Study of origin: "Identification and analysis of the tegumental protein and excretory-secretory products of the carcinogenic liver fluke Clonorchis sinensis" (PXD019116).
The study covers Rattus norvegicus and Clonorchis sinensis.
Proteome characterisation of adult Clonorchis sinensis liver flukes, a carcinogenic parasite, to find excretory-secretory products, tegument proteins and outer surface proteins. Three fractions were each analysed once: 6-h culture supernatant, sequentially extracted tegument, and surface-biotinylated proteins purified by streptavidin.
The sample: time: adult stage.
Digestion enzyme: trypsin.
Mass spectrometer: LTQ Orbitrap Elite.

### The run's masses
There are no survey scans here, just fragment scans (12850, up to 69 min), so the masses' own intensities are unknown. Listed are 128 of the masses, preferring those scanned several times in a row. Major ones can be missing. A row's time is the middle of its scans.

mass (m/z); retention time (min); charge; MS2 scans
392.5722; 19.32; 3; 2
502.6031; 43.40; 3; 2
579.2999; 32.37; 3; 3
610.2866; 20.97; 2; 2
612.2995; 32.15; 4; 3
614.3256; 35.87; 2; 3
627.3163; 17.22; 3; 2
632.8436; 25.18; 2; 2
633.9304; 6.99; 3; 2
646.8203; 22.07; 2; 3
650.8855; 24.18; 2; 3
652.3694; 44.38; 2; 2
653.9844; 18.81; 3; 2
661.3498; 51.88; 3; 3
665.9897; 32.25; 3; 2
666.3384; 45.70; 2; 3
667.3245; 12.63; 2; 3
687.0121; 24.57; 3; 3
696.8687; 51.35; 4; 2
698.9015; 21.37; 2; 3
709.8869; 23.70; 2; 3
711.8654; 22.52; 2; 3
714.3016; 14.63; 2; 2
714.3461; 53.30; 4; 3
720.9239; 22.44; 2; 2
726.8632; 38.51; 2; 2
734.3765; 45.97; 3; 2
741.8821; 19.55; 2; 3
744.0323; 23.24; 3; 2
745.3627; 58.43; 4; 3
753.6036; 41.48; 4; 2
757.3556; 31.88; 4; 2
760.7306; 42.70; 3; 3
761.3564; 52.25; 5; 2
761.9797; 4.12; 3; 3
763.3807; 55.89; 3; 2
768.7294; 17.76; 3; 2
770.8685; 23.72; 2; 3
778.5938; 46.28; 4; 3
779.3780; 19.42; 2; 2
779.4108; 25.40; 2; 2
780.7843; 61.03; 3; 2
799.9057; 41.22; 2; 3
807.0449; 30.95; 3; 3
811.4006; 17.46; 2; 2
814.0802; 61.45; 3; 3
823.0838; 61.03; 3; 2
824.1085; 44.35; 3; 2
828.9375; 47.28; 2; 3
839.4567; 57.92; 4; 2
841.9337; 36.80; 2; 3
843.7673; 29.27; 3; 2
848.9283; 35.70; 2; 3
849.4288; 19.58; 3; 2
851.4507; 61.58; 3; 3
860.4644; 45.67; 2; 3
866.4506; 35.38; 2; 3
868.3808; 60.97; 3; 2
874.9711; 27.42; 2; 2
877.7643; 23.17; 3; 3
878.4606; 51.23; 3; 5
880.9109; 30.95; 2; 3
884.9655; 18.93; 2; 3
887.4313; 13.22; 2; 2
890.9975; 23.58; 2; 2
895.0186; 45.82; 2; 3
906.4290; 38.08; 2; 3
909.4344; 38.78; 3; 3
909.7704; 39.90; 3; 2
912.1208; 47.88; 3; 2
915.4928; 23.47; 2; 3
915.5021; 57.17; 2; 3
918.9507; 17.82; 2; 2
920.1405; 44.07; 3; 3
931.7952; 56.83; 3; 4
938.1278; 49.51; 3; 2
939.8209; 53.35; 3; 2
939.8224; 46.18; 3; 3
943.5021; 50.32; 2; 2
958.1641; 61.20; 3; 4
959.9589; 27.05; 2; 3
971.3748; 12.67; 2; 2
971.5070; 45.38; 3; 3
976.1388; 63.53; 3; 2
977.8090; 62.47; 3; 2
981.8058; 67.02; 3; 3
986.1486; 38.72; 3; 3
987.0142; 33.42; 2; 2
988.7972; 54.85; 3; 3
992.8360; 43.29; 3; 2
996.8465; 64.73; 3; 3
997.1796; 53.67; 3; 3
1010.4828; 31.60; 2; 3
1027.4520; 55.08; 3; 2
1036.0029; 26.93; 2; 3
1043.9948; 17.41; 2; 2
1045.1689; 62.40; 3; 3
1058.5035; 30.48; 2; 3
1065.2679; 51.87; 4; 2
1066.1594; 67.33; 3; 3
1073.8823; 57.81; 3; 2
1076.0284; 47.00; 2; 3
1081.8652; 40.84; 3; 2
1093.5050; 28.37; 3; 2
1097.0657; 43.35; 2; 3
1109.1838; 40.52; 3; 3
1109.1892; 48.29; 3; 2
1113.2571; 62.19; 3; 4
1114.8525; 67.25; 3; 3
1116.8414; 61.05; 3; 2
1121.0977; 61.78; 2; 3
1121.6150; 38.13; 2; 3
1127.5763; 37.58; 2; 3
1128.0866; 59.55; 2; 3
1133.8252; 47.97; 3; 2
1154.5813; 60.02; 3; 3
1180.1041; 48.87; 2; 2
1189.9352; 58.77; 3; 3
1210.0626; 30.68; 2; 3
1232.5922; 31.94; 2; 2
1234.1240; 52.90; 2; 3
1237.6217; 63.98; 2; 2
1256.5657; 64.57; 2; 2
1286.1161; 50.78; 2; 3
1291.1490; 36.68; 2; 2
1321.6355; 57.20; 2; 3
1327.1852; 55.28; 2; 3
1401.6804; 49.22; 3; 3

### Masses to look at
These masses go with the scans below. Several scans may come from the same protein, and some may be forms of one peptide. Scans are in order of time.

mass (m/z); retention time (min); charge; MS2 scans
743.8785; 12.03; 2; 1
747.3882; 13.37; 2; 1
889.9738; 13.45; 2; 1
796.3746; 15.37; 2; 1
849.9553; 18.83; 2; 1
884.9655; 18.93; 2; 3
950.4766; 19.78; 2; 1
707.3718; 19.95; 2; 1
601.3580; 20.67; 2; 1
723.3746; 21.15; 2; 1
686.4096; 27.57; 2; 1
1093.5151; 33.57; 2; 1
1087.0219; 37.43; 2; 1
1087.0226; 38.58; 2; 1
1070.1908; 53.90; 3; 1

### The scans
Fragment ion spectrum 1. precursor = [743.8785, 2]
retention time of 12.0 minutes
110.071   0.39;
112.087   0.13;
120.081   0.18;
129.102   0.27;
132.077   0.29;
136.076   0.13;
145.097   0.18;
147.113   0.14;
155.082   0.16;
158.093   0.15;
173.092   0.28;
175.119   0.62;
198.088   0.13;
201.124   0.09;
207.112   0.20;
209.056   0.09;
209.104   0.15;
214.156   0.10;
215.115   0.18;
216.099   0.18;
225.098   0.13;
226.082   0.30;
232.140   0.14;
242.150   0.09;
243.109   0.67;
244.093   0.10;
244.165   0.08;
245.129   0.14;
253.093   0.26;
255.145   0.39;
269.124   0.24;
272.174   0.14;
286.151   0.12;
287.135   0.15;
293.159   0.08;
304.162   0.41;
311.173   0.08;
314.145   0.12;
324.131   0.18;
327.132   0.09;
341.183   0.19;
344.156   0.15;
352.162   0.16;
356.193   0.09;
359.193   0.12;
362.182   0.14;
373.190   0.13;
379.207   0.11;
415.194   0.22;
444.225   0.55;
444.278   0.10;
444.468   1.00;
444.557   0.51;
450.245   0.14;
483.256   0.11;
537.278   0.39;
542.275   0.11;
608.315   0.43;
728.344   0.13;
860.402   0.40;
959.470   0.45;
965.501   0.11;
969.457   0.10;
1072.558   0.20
Annotation:
* 110.07 = immonium H
* 112.09 = immonium R-NH3
* 120.08 = immonium F
* 145.10 = a2
* 155.08 = b2-H2O
* 158.09 = y1-NH3
* 173.09 = b2
* 175.12 = y1
* 215.12 = y2-NH3
* 232.14 = y2
* 269.12 = b3-H2O
* 287.14 = b3
* 324.13 = int DHA
* 344.16 = int TNQ
* 352.16 = int VDH
* 356.19 = int NQL
* 362.18 = y3-NH3
* 373.19 = y7^2
* 379.21 = y3
* 415.19 = b4
* 450.25 = y4
* 537.28 = y5
* 608.32 = y6
* 728.34 = y7-NH3
* 860.40 = y8
* 959.47 = y9
* 1072.56 = y10
Best match: ATNQLVDHASAFGR
Match probability: 0.99
Lower-ranked matches: none close

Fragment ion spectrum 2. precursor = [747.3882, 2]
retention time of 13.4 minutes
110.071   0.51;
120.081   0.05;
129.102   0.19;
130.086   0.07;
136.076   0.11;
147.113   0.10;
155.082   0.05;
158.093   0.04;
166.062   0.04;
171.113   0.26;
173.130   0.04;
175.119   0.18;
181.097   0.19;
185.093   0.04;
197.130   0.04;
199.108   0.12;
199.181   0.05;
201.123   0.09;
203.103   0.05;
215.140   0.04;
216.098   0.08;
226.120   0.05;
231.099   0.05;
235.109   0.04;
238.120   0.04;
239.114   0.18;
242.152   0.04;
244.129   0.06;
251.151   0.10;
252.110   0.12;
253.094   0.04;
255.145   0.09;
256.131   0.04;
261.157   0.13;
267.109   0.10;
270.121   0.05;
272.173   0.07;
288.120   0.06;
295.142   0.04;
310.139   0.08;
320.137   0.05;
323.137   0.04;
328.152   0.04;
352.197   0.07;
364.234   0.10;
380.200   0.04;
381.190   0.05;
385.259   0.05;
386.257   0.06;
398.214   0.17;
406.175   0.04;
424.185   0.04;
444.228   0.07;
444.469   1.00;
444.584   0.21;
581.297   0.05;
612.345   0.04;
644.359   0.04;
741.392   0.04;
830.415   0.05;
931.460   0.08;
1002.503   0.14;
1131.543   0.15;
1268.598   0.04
Annotation:
* 110.07 = immonium H
* 129.10 = y1-H2O
* 130.09 = y1-NH3
* 147.11 = y1
* 171.11 = a2
* 181.10 = b2-H2O
* 199.11 = b2
* 238.12 = int PGT-H2O
* 244.13 = y2-NH3
* 256.13 = int PGT
* 261.16 = y2
* 288.12 = int TEG
* 310.14 = b3-H2O
* 328.15 = b3
* 352.20 = int TIH
* 381.19 = y3-NH3
* 398.21 = y3
* 612.35 = y5
* 741.39 = y6
Best match: PTEGPGTIETIHNK
Match probability: 0.99
Lower-ranked matches: none close

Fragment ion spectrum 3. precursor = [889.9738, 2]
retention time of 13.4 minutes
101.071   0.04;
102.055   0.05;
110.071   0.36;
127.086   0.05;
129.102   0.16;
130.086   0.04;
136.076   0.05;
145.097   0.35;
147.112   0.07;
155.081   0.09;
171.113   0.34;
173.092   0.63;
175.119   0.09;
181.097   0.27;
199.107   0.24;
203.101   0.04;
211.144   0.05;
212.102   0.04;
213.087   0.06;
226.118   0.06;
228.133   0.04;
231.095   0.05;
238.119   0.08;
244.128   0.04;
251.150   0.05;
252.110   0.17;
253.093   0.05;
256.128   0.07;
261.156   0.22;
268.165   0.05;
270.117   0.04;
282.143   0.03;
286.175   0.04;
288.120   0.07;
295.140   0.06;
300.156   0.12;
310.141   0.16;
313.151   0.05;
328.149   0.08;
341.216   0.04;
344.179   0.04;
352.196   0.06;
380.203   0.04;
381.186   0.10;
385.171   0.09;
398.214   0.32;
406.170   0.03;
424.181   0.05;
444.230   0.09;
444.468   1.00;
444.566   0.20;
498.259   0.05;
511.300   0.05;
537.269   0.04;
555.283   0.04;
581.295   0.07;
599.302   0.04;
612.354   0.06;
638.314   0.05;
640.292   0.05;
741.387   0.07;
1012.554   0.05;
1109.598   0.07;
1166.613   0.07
Compared with scan 2, this peptide measures about 285.17 Da heavier. Recurring here: scan 2's y1, y2, y3, y5 and y6.
Annotation:
* 102.06 = immonium E
* 110.07 = immonium H
* 129.10 = y1-H2O
* 130.09 = y1-NH3
* 145.10 = a2
* 147.11 = y1
* 155.08 = b2-H2O
* 173.09 = b2
* 212.10 = int GPG
* 238.12 = int PGT-H2O
* 244.13 = y2-NH3
* 256.13 = int PGT
* 261.16 = y2
* 268.17 = b3-H2O
* 286.18 = b3
* 288.12 = int TEG
* 310.14 = int PTE-H2O
* 313.15 = int GPGT
* 328.15 = int PTE
* 344.18 = int TIE
* 352.20 = int TIH
* 380.20 = y3-H2O
* 381.19 = y3-NH3
* 385.17 = int PTEG
* 398.21 = y3
* 498.26 = y9-NH3^2
* 511.30 = y4
* 599.30 = int PGTIET
* 612.35 = y5
* 741.39 = y6
* 1012.55 = y9
* 1109.60 = y10
* 1166.61 = y11
Best match: TALPTEGPGTIETIHNK
Match probability: 0.99
Lower-ranked matches: none close

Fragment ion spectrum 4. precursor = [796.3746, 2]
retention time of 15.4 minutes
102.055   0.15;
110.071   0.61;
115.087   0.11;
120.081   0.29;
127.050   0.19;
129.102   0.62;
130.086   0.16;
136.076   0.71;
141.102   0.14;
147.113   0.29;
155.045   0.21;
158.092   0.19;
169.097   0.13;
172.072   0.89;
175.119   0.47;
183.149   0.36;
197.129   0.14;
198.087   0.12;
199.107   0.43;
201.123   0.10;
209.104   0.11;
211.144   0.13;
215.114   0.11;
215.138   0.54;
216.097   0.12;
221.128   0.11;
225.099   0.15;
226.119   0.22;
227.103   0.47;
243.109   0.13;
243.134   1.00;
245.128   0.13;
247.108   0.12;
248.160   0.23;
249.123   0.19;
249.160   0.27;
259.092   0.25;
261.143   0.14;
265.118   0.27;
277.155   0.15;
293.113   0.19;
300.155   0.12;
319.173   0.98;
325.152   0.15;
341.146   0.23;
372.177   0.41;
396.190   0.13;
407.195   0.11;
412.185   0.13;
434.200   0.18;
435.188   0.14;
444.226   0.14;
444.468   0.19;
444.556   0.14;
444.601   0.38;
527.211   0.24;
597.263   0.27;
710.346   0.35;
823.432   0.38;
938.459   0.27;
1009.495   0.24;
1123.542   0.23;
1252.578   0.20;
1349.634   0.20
Annotation:
* 102.06 = immonium E
* 136.08 = immonium Y
* 155.05 = b2-NH3
* 158.09 = y1-NH3
* 172.07 = b2
* 175.12 = y1
* 215.11 = a3
* 225.10 = b3-H2O
* 243.11 = b3
* 300.16 = int ADI
* 319.17 = y3
* 341.15 = int PEN
* 412.19 = int NAPE
* 434.20 = y4
* 527.21 = int PENAD
* 597.26 = y5
* 710.35 = y6
* 823.43 = y7
* 938.46 = y8
* 1009.50 = y9
* 1123.54 = y10
* 1252.58 = y11
* 1349.63 = y12
Best match: GNAPENADILYDSGR
Match probability: 0.99
Lower-ranked matches: none close

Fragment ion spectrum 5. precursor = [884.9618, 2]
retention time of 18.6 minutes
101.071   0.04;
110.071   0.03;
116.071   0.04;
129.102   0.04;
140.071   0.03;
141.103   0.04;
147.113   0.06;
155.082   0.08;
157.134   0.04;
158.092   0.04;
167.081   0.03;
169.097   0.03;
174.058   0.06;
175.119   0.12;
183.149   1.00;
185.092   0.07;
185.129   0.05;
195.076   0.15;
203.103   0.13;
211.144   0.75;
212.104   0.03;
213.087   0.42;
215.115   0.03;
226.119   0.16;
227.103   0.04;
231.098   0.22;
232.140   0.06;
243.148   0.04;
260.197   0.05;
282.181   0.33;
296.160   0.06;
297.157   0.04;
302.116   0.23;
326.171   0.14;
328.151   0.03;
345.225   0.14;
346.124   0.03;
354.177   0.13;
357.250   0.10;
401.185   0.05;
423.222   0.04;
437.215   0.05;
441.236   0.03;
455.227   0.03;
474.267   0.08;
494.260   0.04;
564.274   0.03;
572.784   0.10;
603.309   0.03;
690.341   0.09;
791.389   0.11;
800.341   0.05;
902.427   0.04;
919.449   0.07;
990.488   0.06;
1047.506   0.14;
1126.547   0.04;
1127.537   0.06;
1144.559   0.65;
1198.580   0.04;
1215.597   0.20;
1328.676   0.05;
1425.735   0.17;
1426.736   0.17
Annotation:
* 101.07 = immonium Q
* 141.10 = int AP-CO
* 155.08 = int PG
* 157.13 = int IA-CO
* 158.09 = y1-NH3
* 169.10 = int AP
* 175.12 = y1
* 183.15 = int IP-CO
* 185.13 = int IA
* 203.10 = a2
* 211.14 = int IP
* 213.09 = b2-H2O
* 215.12 = y2-NH3
* 226.12 = int APG
* 231.10 = b2
* 232.14 = y2
* 282.18 = int PIA
* 297.16 = int APGA
* 326.17 = b3-H2O
* 345.23 = y3
* 346.12 = int SEE
* 354.18 = int PGAQ
* 423.22 = b4-H2O
* 441.24 = b4
* 455.23 = int PGAQT
* 474.27 = y4
* 564.27 = y11-NH3^2
* 572.78 = y11^2
* 603.31 = y5
* 690.34 = y6
* 791.39 = y7
* 902.43 = y8-NH3
* 919.45 = y8
* 990.49 = y9
* 1047.51 = y10
* 1126.55 = y11-H2O
* 1127.54 = y11-NH3
* 1144.56 = y11
* 1198.58 = y12-NH3
* 1215.60 = y12
* 1328.68 = y13
* 1425.74 = y14
* 1426.74 = y14 isotope
Best match: ETIPIAPGAQTSEELGR
Match probability: 0.99
Lower-ranked matches: none close

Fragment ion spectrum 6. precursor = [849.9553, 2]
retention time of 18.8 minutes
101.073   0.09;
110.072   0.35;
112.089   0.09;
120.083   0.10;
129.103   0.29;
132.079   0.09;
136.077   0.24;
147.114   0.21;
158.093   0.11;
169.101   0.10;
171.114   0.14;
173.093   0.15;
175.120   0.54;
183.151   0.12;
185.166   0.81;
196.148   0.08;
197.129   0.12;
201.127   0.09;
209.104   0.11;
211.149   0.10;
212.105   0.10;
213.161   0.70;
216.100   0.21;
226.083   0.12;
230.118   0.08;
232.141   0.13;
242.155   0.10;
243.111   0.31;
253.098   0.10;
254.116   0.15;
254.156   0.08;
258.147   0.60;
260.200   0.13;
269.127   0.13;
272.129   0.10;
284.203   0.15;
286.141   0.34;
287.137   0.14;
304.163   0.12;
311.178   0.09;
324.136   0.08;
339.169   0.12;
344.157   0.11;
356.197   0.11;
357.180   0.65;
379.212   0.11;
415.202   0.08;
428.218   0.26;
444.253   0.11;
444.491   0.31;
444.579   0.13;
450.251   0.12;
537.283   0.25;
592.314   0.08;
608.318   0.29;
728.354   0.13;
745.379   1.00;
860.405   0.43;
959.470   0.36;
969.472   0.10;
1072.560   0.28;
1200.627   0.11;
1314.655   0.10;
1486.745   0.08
Relative to scan 1, this peptide measures about 212.15 Da heavier. Shared peaks include scan 1's y2, y3, y4, y5, y6, y8, y9 and y10.
Annotation:
* 101.07 = immonium Q
* 110.07 = immonium H
* 120.08 = immonium F
* 158.09 = y1-NH3
* 171.11 = int VA
* 173.09 = int AT
* 175.12 = y1
* 185.17 = a2
* 209.10 = int HA
* 213.16 = b2
* 216.10 = int TN
* 232.14 = y2
* 243.11 = int NQ
* 269.13 = int ATN-H2O
* 284.20 = b3
* 287.14 = int ATN
* 344.16 = int TNQ
* 356.20 = int NQL
* 379.21 = y3
* 450.25 = y4
* 537.28 = y5
* 608.32 = y6
* 728.35 = y7-NH3
* 745.38 = y7
* 860.41 = y8
* 959.47 = y9
* 1072.56 = y10
* 1200.63 = y11
* 1314.66 = y12
* 1486.75 = y14
Best match: LVATNQLVDHASAFGR
Match probability: 0.99
Lower-ranked matches: none close

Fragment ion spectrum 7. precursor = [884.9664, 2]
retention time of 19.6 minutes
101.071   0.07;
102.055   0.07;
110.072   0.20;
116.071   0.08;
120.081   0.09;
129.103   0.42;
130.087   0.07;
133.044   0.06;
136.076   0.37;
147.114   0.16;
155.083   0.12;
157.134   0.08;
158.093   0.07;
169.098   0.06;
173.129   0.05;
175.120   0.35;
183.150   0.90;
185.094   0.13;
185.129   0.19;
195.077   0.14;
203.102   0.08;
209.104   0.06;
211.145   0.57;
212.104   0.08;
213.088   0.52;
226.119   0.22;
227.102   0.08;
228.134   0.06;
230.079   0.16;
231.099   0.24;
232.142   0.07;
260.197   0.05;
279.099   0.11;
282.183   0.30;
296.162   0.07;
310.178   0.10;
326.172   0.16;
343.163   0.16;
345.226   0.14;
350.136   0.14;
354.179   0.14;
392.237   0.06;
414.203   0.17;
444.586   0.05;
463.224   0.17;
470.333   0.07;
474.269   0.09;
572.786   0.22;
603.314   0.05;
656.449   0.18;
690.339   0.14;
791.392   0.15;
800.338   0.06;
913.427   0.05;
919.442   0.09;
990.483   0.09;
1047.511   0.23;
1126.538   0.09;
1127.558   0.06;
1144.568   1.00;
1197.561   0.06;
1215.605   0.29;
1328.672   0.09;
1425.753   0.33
The same precursor as scan 5. Recurring here: scan 5's y8, y9, y10, y11, y11^2, y12, y13 and y14.
Annotation:
* 101.07 = immonium Q
* 102.06 = a1
* 155.08 = int PG
* 157.13 = int IA-CO
* 158.09 = y1-NH3
* 169.10 = int AP
* 175.12 = y1
* 183.15 = int IP-CO
* 185.13 = int IA
* 203.10 = a2
* 211.15 = int IP
* 213.09 = b2-H2O
* 226.12 = int APG
* 231.10 = b2
* 232.14 = y2
* 282.18 = int PIA
* 326.17 = b3-H2O
* 345.23 = y3
* 354.18 = int PGAQ
* 474.27 = y4
* 572.79 = y11^2
* 603.31 = y5
* 690.34 = y6
* 791.39 = y7
* 919.44 = y8
* 990.48 = y9
* 1047.51 = y10
* 1144.57 = y11
* 1215.61 = y12
* 1328.67 = y13
* 1425.75 = y14
Best match: ETIPIAPGAQTSEELGR
Match probability: 0.99
Lower-ranked matches: none close

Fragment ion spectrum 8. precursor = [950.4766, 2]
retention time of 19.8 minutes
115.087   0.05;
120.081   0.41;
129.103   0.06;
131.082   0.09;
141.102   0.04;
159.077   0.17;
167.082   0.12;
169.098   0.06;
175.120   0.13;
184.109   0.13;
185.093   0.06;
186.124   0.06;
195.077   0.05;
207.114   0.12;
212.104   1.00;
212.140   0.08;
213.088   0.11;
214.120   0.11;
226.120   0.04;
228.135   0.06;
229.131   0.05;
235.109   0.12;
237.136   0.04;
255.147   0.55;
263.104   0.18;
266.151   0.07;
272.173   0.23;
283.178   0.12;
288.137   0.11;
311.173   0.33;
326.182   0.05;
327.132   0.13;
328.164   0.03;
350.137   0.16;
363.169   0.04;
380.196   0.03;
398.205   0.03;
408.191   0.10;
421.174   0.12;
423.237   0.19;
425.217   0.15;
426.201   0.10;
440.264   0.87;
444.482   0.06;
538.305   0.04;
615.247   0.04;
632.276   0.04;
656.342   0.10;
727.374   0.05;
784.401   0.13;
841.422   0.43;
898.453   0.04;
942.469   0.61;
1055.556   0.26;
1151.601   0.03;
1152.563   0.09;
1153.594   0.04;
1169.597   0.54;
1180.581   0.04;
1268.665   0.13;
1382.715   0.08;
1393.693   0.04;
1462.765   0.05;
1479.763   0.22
Annotation:
* 120.08 = immonium F
* 131.08 = a2
* 141.10 = int PA-CO
* 159.08 = b2
* 169.10 = int PA
* 175.12 = y1
* 184.11 = int PN-CO
* 185.09 = int DP-CO
* 186.12 = int NV-CO
* 207.11 = int SF-CO
* 212.10 = int PN
* 213.09 = int DP
* 214.12 = int NV
* 228.14 = int NL
* 235.11 = int SF
* 255.15 = y2-NH3
* 263.10 = int FD
* 266.15 = int PAP
* 272.17 = y2
* 288.14 = b3-H2O
* 311.17 = int PNV
* 326.18 = y3-NH3
* 327.13 = int DPN
* 328.16 = int NVN
* 350.14 = int SFD
* 421.17 = b4
* 423.24 = y4-NH3
* 425.22 = int PNVN
* 426.20 = int DPNV
* 440.26 = y4
* 538.31 = int PNVNL
* 615.25 = b6-NH3
* 632.28 = b6
* 656.34 = y6
* 727.37 = y7
* 784.40 = y8
* 841.42 = y9
* 942.47 = y10
* 1055.56 = y11
* 1152.56 = y12-NH3
* 1169.60 = y12
* 1268.67 = y13
* 1382.72 = y14
* 1479.76 = y15
Best match: ASFDPNVNLTGGASEPAPR
Match probability: 0.99
Lower-ranked matches: none close

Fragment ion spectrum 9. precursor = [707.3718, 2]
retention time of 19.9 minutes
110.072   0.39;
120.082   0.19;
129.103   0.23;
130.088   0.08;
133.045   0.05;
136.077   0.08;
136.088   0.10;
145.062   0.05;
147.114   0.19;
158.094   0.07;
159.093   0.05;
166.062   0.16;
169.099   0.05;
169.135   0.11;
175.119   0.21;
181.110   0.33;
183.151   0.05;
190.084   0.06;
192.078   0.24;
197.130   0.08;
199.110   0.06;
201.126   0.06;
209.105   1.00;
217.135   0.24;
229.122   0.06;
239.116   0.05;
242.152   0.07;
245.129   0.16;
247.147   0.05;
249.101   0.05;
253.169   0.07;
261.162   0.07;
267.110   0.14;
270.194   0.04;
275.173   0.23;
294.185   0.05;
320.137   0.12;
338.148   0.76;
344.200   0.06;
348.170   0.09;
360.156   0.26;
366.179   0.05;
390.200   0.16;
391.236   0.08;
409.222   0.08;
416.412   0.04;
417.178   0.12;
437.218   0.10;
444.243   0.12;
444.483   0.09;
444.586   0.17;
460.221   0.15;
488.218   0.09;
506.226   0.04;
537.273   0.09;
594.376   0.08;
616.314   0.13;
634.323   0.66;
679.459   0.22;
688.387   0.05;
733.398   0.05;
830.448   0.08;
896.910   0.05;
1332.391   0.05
Annotation:
* 110.07 = immonium H
* 120.08 = immonium F
* 129.10 = y1-H2O
* 130.09 = y1-NH3
* 147.11 = y1
* 169.14 = int PV-CO
* 181.11 = a2
* 197.13 = int PV
* 201.13 = y2-NH3
* 209.11 = b2
* 217.14 = int FP-CO
* 229.12 = int EV
* 239.12 = int HE-CO
* 245.13 = int FP
* 247.15 = int VF
* 249.10 = int HE-H2O
* 267.11 = int HE
* 275.17 = y3
* 294.19 = int PVP
* 320.14 = b3-H2O
* 338.15 = b3
* 344.20 = int VFP
* 348.17 = int HEV-H2O
* 360.16 = int PFD
* 366.18 = int HEV
* 390.20 = y4
* 409.22 = a4
* 417.18 = int PFDG
* 437.22 = b4
* 488.22 = int PFDGA
* 537.27 = y5
* 616.31 = y6-H2O
* 634.32 = y6
* 733.40 = y7
* 830.45 = y8
Best match: AHEVFPVPFDGAK
Match probability: 0.99
Lower-ranked matches: none close

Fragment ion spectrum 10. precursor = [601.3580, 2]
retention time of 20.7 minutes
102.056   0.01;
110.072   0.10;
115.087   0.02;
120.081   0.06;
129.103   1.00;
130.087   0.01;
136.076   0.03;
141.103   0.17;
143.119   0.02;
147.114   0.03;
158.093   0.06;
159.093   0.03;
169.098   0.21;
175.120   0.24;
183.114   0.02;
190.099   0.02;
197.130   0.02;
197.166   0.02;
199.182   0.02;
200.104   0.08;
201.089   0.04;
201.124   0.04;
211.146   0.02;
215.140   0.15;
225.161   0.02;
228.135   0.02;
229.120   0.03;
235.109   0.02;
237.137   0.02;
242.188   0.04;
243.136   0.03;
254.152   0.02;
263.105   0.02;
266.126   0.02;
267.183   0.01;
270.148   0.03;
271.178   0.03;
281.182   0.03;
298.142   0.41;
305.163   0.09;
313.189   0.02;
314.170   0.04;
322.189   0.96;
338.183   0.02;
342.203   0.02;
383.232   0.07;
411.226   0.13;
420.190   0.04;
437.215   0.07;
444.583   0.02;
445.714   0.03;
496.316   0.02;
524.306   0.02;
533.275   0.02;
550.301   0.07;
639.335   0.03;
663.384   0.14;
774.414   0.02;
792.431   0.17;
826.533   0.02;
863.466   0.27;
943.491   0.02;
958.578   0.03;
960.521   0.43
Annotation:
* 102.06 = immonium E
* 120.08 = immonium F
* 141.10 = int PA-CO
* 158.09 = y1-NH3
* 169.10 = int PA
* 175.12 = y1
* 201.09 = int AE
* 201.12 = int ID-CO
* 215.14 = int EI-CO
* 225.16 = b2-NH3
* 229.12 = int ID
* 235.11 = int DF-CO
* 242.19 = b2
* 243.14 = int EI
* 263.11 = int DF
* 298.14 = int PAE
* 305.16 = y2-NH3
* 322.19 = y2
* 342.20 = int IID
* 411.23 = int PAEI
* 420.19 = y3-NH3
* 437.22 = y3
* 533.28 = y4-NH3
* 550.30 = y4
* 639.34 = int PAEIID
* 663.38 = y5
* 774.41 = y6-H2O
* 792.43 = y6
* 863.47 = y7
* 943.49 = y8-NH3
* 960.52 = y8
Best match: LKPAEIIDFR
Match probability: 0.98
Lower-ranked matches: none close

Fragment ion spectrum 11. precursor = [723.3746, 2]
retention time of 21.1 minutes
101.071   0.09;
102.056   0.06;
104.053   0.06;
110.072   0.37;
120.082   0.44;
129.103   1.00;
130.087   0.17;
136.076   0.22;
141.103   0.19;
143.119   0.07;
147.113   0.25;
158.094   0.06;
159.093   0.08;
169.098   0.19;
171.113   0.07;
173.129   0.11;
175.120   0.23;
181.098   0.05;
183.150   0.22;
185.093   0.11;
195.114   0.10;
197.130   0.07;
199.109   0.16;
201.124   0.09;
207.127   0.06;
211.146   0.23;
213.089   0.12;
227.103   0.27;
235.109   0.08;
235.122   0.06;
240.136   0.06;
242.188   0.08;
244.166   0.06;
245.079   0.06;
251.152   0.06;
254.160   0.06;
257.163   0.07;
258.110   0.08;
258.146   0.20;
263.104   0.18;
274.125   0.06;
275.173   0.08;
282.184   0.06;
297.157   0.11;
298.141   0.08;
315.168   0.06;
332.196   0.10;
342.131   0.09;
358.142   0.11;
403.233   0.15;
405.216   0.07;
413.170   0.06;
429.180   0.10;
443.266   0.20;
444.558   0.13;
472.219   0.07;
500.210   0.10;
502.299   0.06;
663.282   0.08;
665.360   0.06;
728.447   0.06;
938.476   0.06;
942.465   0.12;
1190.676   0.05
Annotation:
* 101.07 = immonium Q
* 102.06 = immonium E
* 104.05 = immonium M
* 129.10 = y1-H2O
* 130.09 = y1-NH3
* 136.08 = immonium Y
* 147.11 = y1
* 183.15 = a2
* 211.15 = b2
* 257.16 = y2-H2O
* 258.15 = y2-NH3
* 274.13 = int MAA
* 275.17 = y2
* 282.18 = b3
* 298.14 = int APE
* 315.17 = y3-NH3
* 332.20 = y3
* 358.14 = int PEM
* 403.23 = y4
* 405.22 = int AAYV
* 429.18 = int APEM
* 502.30 = y5
* 663.28 = int PEMAAY
* 665.36 = y6
* 938.48 = y9
Best match: LPAPEMAAYVAGQK
Match probability: 0.99
Lower-ranked matches: none close

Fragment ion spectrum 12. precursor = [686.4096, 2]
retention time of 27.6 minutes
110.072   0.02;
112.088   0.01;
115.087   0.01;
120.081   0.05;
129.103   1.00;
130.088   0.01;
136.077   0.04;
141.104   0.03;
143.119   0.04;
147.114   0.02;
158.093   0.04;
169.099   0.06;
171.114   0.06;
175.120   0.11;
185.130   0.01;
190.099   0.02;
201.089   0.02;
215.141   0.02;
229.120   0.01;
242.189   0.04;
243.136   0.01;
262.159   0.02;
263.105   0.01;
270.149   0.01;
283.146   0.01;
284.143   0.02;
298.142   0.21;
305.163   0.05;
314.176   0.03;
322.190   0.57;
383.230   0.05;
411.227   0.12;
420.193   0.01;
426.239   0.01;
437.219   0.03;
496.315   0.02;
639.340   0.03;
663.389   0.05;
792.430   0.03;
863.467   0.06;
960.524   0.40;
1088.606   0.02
Against scan 10, the neutral mass is about 170.10 Da heavier. Recurring here: that scan's y1, y2, y3, y5, y6, y7 and y8.
Annotation:
* 112.09 = immonium R-NH3
* 120.08 = immonium F
* 141.10 = int PA-CO
* 143.12 = a2
* 158.09 = y1-NH3
* 169.10 = int PA
* 171.11 = b2
* 175.12 = y1
* 201.09 = int AE
* 215.14 = int EI-CO
* 229.12 = int ID
* 242.19 = int LK
* 243.14 = int EI
* 263.11 = int DF
* 298.14 = int PAE
* 305.16 = y2-NH3
* 314.18 = int AEI
* 322.19 = y2
* 411.23 = int PAEI
* 420.19 = y3-NH3
* 426.24 = int KPAE
* 437.22 = y3
* 639.34 = int PAEIID
* 663.39 = y5
* 792.43 = y6
* 863.47 = y7
* 960.52 = y8
* 1088.61 = y9
Best match: LGLKPAEIIDFR
Match probability: 0.99
Lower-ranked matches: none close

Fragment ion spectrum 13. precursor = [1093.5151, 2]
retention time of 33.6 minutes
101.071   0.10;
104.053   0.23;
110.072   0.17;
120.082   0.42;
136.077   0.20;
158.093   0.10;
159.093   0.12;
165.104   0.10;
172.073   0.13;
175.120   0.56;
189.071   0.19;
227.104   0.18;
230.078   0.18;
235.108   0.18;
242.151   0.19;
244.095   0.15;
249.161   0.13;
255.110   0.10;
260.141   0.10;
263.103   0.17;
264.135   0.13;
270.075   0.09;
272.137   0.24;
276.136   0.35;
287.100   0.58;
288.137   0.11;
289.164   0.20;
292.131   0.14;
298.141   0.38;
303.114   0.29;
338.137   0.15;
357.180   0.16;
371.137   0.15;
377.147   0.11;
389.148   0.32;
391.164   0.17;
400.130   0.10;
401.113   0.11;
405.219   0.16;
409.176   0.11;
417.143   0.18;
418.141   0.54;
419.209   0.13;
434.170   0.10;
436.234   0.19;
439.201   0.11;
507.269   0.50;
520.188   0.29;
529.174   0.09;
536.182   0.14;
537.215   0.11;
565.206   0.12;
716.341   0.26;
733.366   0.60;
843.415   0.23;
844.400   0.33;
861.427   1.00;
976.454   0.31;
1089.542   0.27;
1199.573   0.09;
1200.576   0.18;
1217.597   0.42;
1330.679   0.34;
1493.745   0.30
Annotation:
* 101.07 = immonium Q
* 104.05 = immonium M
* 120.08 = immonium F
* 136.08 = immonium Y
* 158.09 = y1-NH3
* 172.07 = int GN
* 175.12 = y1
* 189.07 = b2
* 227.10 = int PE
* 230.08 = int ND
* 235.11 = int DF-CO
* 242.15 = int IQ
* 244.10 = int DQ
* 263.10 = int DF
* 264.14 = int QY-CO
* 272.14 = y2-NH3
* 276.14 = int FQ
* 287.10 = int GND
* 289.16 = y2
* 292.13 = int QY
* 298.14 = int PEA
* 303.11 = b3
* 357.18 = int QID
* 377.15 = int NDF
* 391.16 = int DFQ
* 400.13 = b4-H2O
* 401.11 = b4-NH3
* 405.22 = int QYI
* 418.14 = b4
* 419.21 = y3-NH3
* 434.17 = int GNDF
* 436.23 = y3
* 439.20 = int FQY
* 507.27 = y4
* 537.22 = a5
* 565.21 = b5
* 716.34 = y6-NH3
* 733.37 = y6
* 843.42 = y7-H2O
* 844.40 = y7-NH3
* 861.43 = y7
* 976.45 = y8
* 1089.54 = y9
* 1200.58 = y10-NH3
* 1217.60 = y10
* 1330.68 = y11
* 1493.75 = y12
Best match: MGNDFQYIQIDQPEAFNR
Match probability: 0.99
Lower-ranked matches: none close

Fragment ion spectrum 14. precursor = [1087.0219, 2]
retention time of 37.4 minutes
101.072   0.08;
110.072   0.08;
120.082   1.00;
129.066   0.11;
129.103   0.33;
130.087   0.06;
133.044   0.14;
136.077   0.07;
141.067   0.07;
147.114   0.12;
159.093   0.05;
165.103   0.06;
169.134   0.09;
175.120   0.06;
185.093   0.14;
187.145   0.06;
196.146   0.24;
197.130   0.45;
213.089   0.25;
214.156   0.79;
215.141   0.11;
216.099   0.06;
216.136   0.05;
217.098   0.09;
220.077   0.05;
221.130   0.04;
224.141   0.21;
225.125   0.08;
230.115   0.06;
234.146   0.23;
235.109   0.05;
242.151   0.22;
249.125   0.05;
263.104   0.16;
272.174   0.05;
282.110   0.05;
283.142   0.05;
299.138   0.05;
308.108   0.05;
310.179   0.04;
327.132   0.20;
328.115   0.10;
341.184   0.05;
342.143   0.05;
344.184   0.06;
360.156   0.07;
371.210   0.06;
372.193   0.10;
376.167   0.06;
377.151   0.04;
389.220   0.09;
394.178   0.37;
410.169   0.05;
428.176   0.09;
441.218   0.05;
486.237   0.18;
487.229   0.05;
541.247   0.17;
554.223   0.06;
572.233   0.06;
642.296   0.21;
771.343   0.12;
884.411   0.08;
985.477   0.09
Annotation:
* 101.07 = a1
* 120.08 = immonium F
* 129.10 = y1-H2O
* 130.09 = y1-NH3
* 133.04 = immonium C(cam)
* 147.11 = y1
* 185.09 = int DP-CO
* 187.15 = int IT-CO
* 197.13 = int IT-H2O
* 213.09 = int DP
* 214.16 = a2
* 215.14 = int IT
* 216.10 = int NT
* 216.14 = y2-H2O
* 221.13 = int TF-CO
* 224.14 = b2-H2O
* 225.13 = b2-NH3
* 234.15 = y2
* 235.11 = int FD-CO
* 242.15 = b2
* 249.13 = int TF
* 263.10 = int FD
* 308.11 = int FC[+57.0215]
* 327.13 = int PDN
* 328.12 = int DPD
* 344.18 = int TLE
* 360.16 = int FDP
* 371.21 = b3-H2O
* 372.19 = b3-NH3
* 376.17 = y3-H2O
* 377.15 = y3-NH3
* 389.22 = b3
* 394.18 = y3
* 486.24 = b4-H2O
* 541.25 = y4
* 572.23 = int PDNTGS
* 642.30 = y5
* 771.34 = y6
* 985.48 = y8
Best match: QLFDPDNTGSITLETFC[+57.0215]SK
Match probability: 0.99
Lower-ranked matches: none close

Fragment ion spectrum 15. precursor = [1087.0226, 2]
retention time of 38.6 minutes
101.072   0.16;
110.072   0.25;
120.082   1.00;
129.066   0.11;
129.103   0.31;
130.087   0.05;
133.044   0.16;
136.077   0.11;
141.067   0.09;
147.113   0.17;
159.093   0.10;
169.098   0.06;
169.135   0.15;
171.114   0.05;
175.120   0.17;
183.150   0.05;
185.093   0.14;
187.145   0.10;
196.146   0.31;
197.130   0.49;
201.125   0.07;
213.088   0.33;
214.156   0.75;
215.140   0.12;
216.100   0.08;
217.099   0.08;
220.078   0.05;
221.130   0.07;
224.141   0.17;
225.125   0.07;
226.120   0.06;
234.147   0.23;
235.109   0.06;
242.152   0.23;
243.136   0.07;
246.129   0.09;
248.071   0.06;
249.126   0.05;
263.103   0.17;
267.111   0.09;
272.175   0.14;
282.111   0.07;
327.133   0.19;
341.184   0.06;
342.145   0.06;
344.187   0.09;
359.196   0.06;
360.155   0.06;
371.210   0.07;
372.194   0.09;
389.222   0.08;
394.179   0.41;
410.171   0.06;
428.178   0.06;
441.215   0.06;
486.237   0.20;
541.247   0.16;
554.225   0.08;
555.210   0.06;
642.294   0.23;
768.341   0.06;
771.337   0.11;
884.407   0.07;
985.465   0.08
Same precursor as scan 14. Shared peaks include scan 14's b3, y1, y2, y3, y4, y5, y6 and y8.
Annotation:
* 101.07 = a1
* 120.08 = immonium F
* 129.10 = y1-H2O
* 130.09 = y1-NH3
* 133.04 = immonium C(cam)
* 147.11 = y1
* 185.09 = int DP-CO
* 187.15 = int IT-CO
* 197.13 = int IT-H2O
* 201.13 = int SI
* 213.09 = int DP
* 214.16 = a2
* 215.14 = int IT
* 216.10 = int NT
* 220.08 = int C[+57.0215]S-CO
* 221.13 = int TF-CO
* 224.14 = b2-H2O
* 225.13 = b2-NH3
* 234.15 = y2
* 235.11 = int FD-CO
* 242.15 = b2
* 243.14 = int LE
* 248.07 = int C[+57.0215]S
* 249.13 = int TF
* 263.10 = int FD
* 327.13 = int PDN
* 359.20 = int TGSI
* 360.16 = int FDP
* 371.21 = b3-H2O
* 372.19 = b3-NH3
* 389.22 = b3
* 394.18 = y3
* 428.18 = int PDNT
* 486.24 = b4-H2O
* 541.25 = y4
* 642.29 = y5
* 771.34 = y6
* 884.41 = y7
* 985.47 = y8
Best match: QLFDPDNTGSITLETFC[+57.0215]SK
Match probability: 0.99
Lower-ranked matches: none close

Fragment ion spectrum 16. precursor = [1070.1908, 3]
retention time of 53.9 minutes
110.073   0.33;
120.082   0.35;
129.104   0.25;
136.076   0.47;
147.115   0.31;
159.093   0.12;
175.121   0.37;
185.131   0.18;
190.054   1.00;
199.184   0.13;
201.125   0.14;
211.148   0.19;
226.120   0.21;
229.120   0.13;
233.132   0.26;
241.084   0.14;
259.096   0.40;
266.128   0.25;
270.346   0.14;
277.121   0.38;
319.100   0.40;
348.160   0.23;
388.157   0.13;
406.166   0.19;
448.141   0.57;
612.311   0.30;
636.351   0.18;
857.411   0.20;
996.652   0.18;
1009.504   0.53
Annotation: none
Best match: no confident match

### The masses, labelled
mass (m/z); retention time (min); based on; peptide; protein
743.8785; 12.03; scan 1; ATNQLVDHASAFGR; Glyoxalase domain-containing protein 4 (A0A8T1MQ84)
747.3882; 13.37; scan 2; PTEGPGTIETIHNK; Mitochondrial import receptor subunit TOM40 (H2KQR8)
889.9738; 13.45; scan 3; TALPTEGPGTIETIHNK; Mitochondrial import receptor subunit TOM40 (H2KQR8)
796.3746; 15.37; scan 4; GNAPENADILYDSGR; Galectin domain-containing protein (A0A8T1MNS3)
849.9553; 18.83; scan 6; LVATNQLVDHASAFGR; Glyoxalase domain-containing protein 4 (A0A8T1MQ84)
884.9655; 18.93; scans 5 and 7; ETIPIAPGAQTSEELGR; Tegument antigen (A0A8T1MHH7)
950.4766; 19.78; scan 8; ASFDPNVNLTGGASEPAPR; Galectin domain-containing protein (A0A8T1MNS3)
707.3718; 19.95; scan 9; AHEVFPVPFDGAK; Mitochondrial import receptor subunit TOM40 (H2KQR8)
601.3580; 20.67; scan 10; LKPAEIIDFR; Tegument antigen (A0A8T1MHH7)
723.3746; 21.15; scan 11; LPAPEMAAYVAGQK; Galectin domain-containing protein (A0A8T1MNS3)
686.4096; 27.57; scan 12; LGLKPAEIIDFR; Tegument antigen (A0A8T1MHH7)
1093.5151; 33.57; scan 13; MGNDFQYIQIDQPEAFNR; Glyoxalase domain-containing protein 4 (A0A8T1MQ84)
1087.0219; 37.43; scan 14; QLFDPDNTGSITLETFC[+57.0215]SK; Tegument antigen (A0A8T1MHH7)
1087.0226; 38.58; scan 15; QLFDPDNTGSITLETFC[+57.0215]SK; Tegument antigen (A0A8T1MHH7)
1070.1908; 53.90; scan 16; unknown; -

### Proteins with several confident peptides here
- Scans 1, 6 and 13: 3 peptides of Glyoxalase domain-containing protein 4 (CSKR_106672, A0A8T1MQ84). These scans cover residues 82-99 and 183-198 of its 294 residues.
- Scans 2, 3 and 9: 3 peptides of Mitochondrial import receptor subunit TOM40 (CLF_104571, H2KQR8). These scans cover residues 27-56 of its 320 residues.
- Scans 4, 8 and 11: 3 peptides of Galectin domain-containing protein (CSKR_109089, A0A8T1MNS3). These scans cover residues 476-489 and 631-664 of its 1232 residues.
- Scans 5, 7, 10, 12, 14 and 15: 4 peptides of Tegument antigen (CSKR_107059, A0A8T1MHH7). These scans cover residues 86-116 and 150-166 of its 227 residues.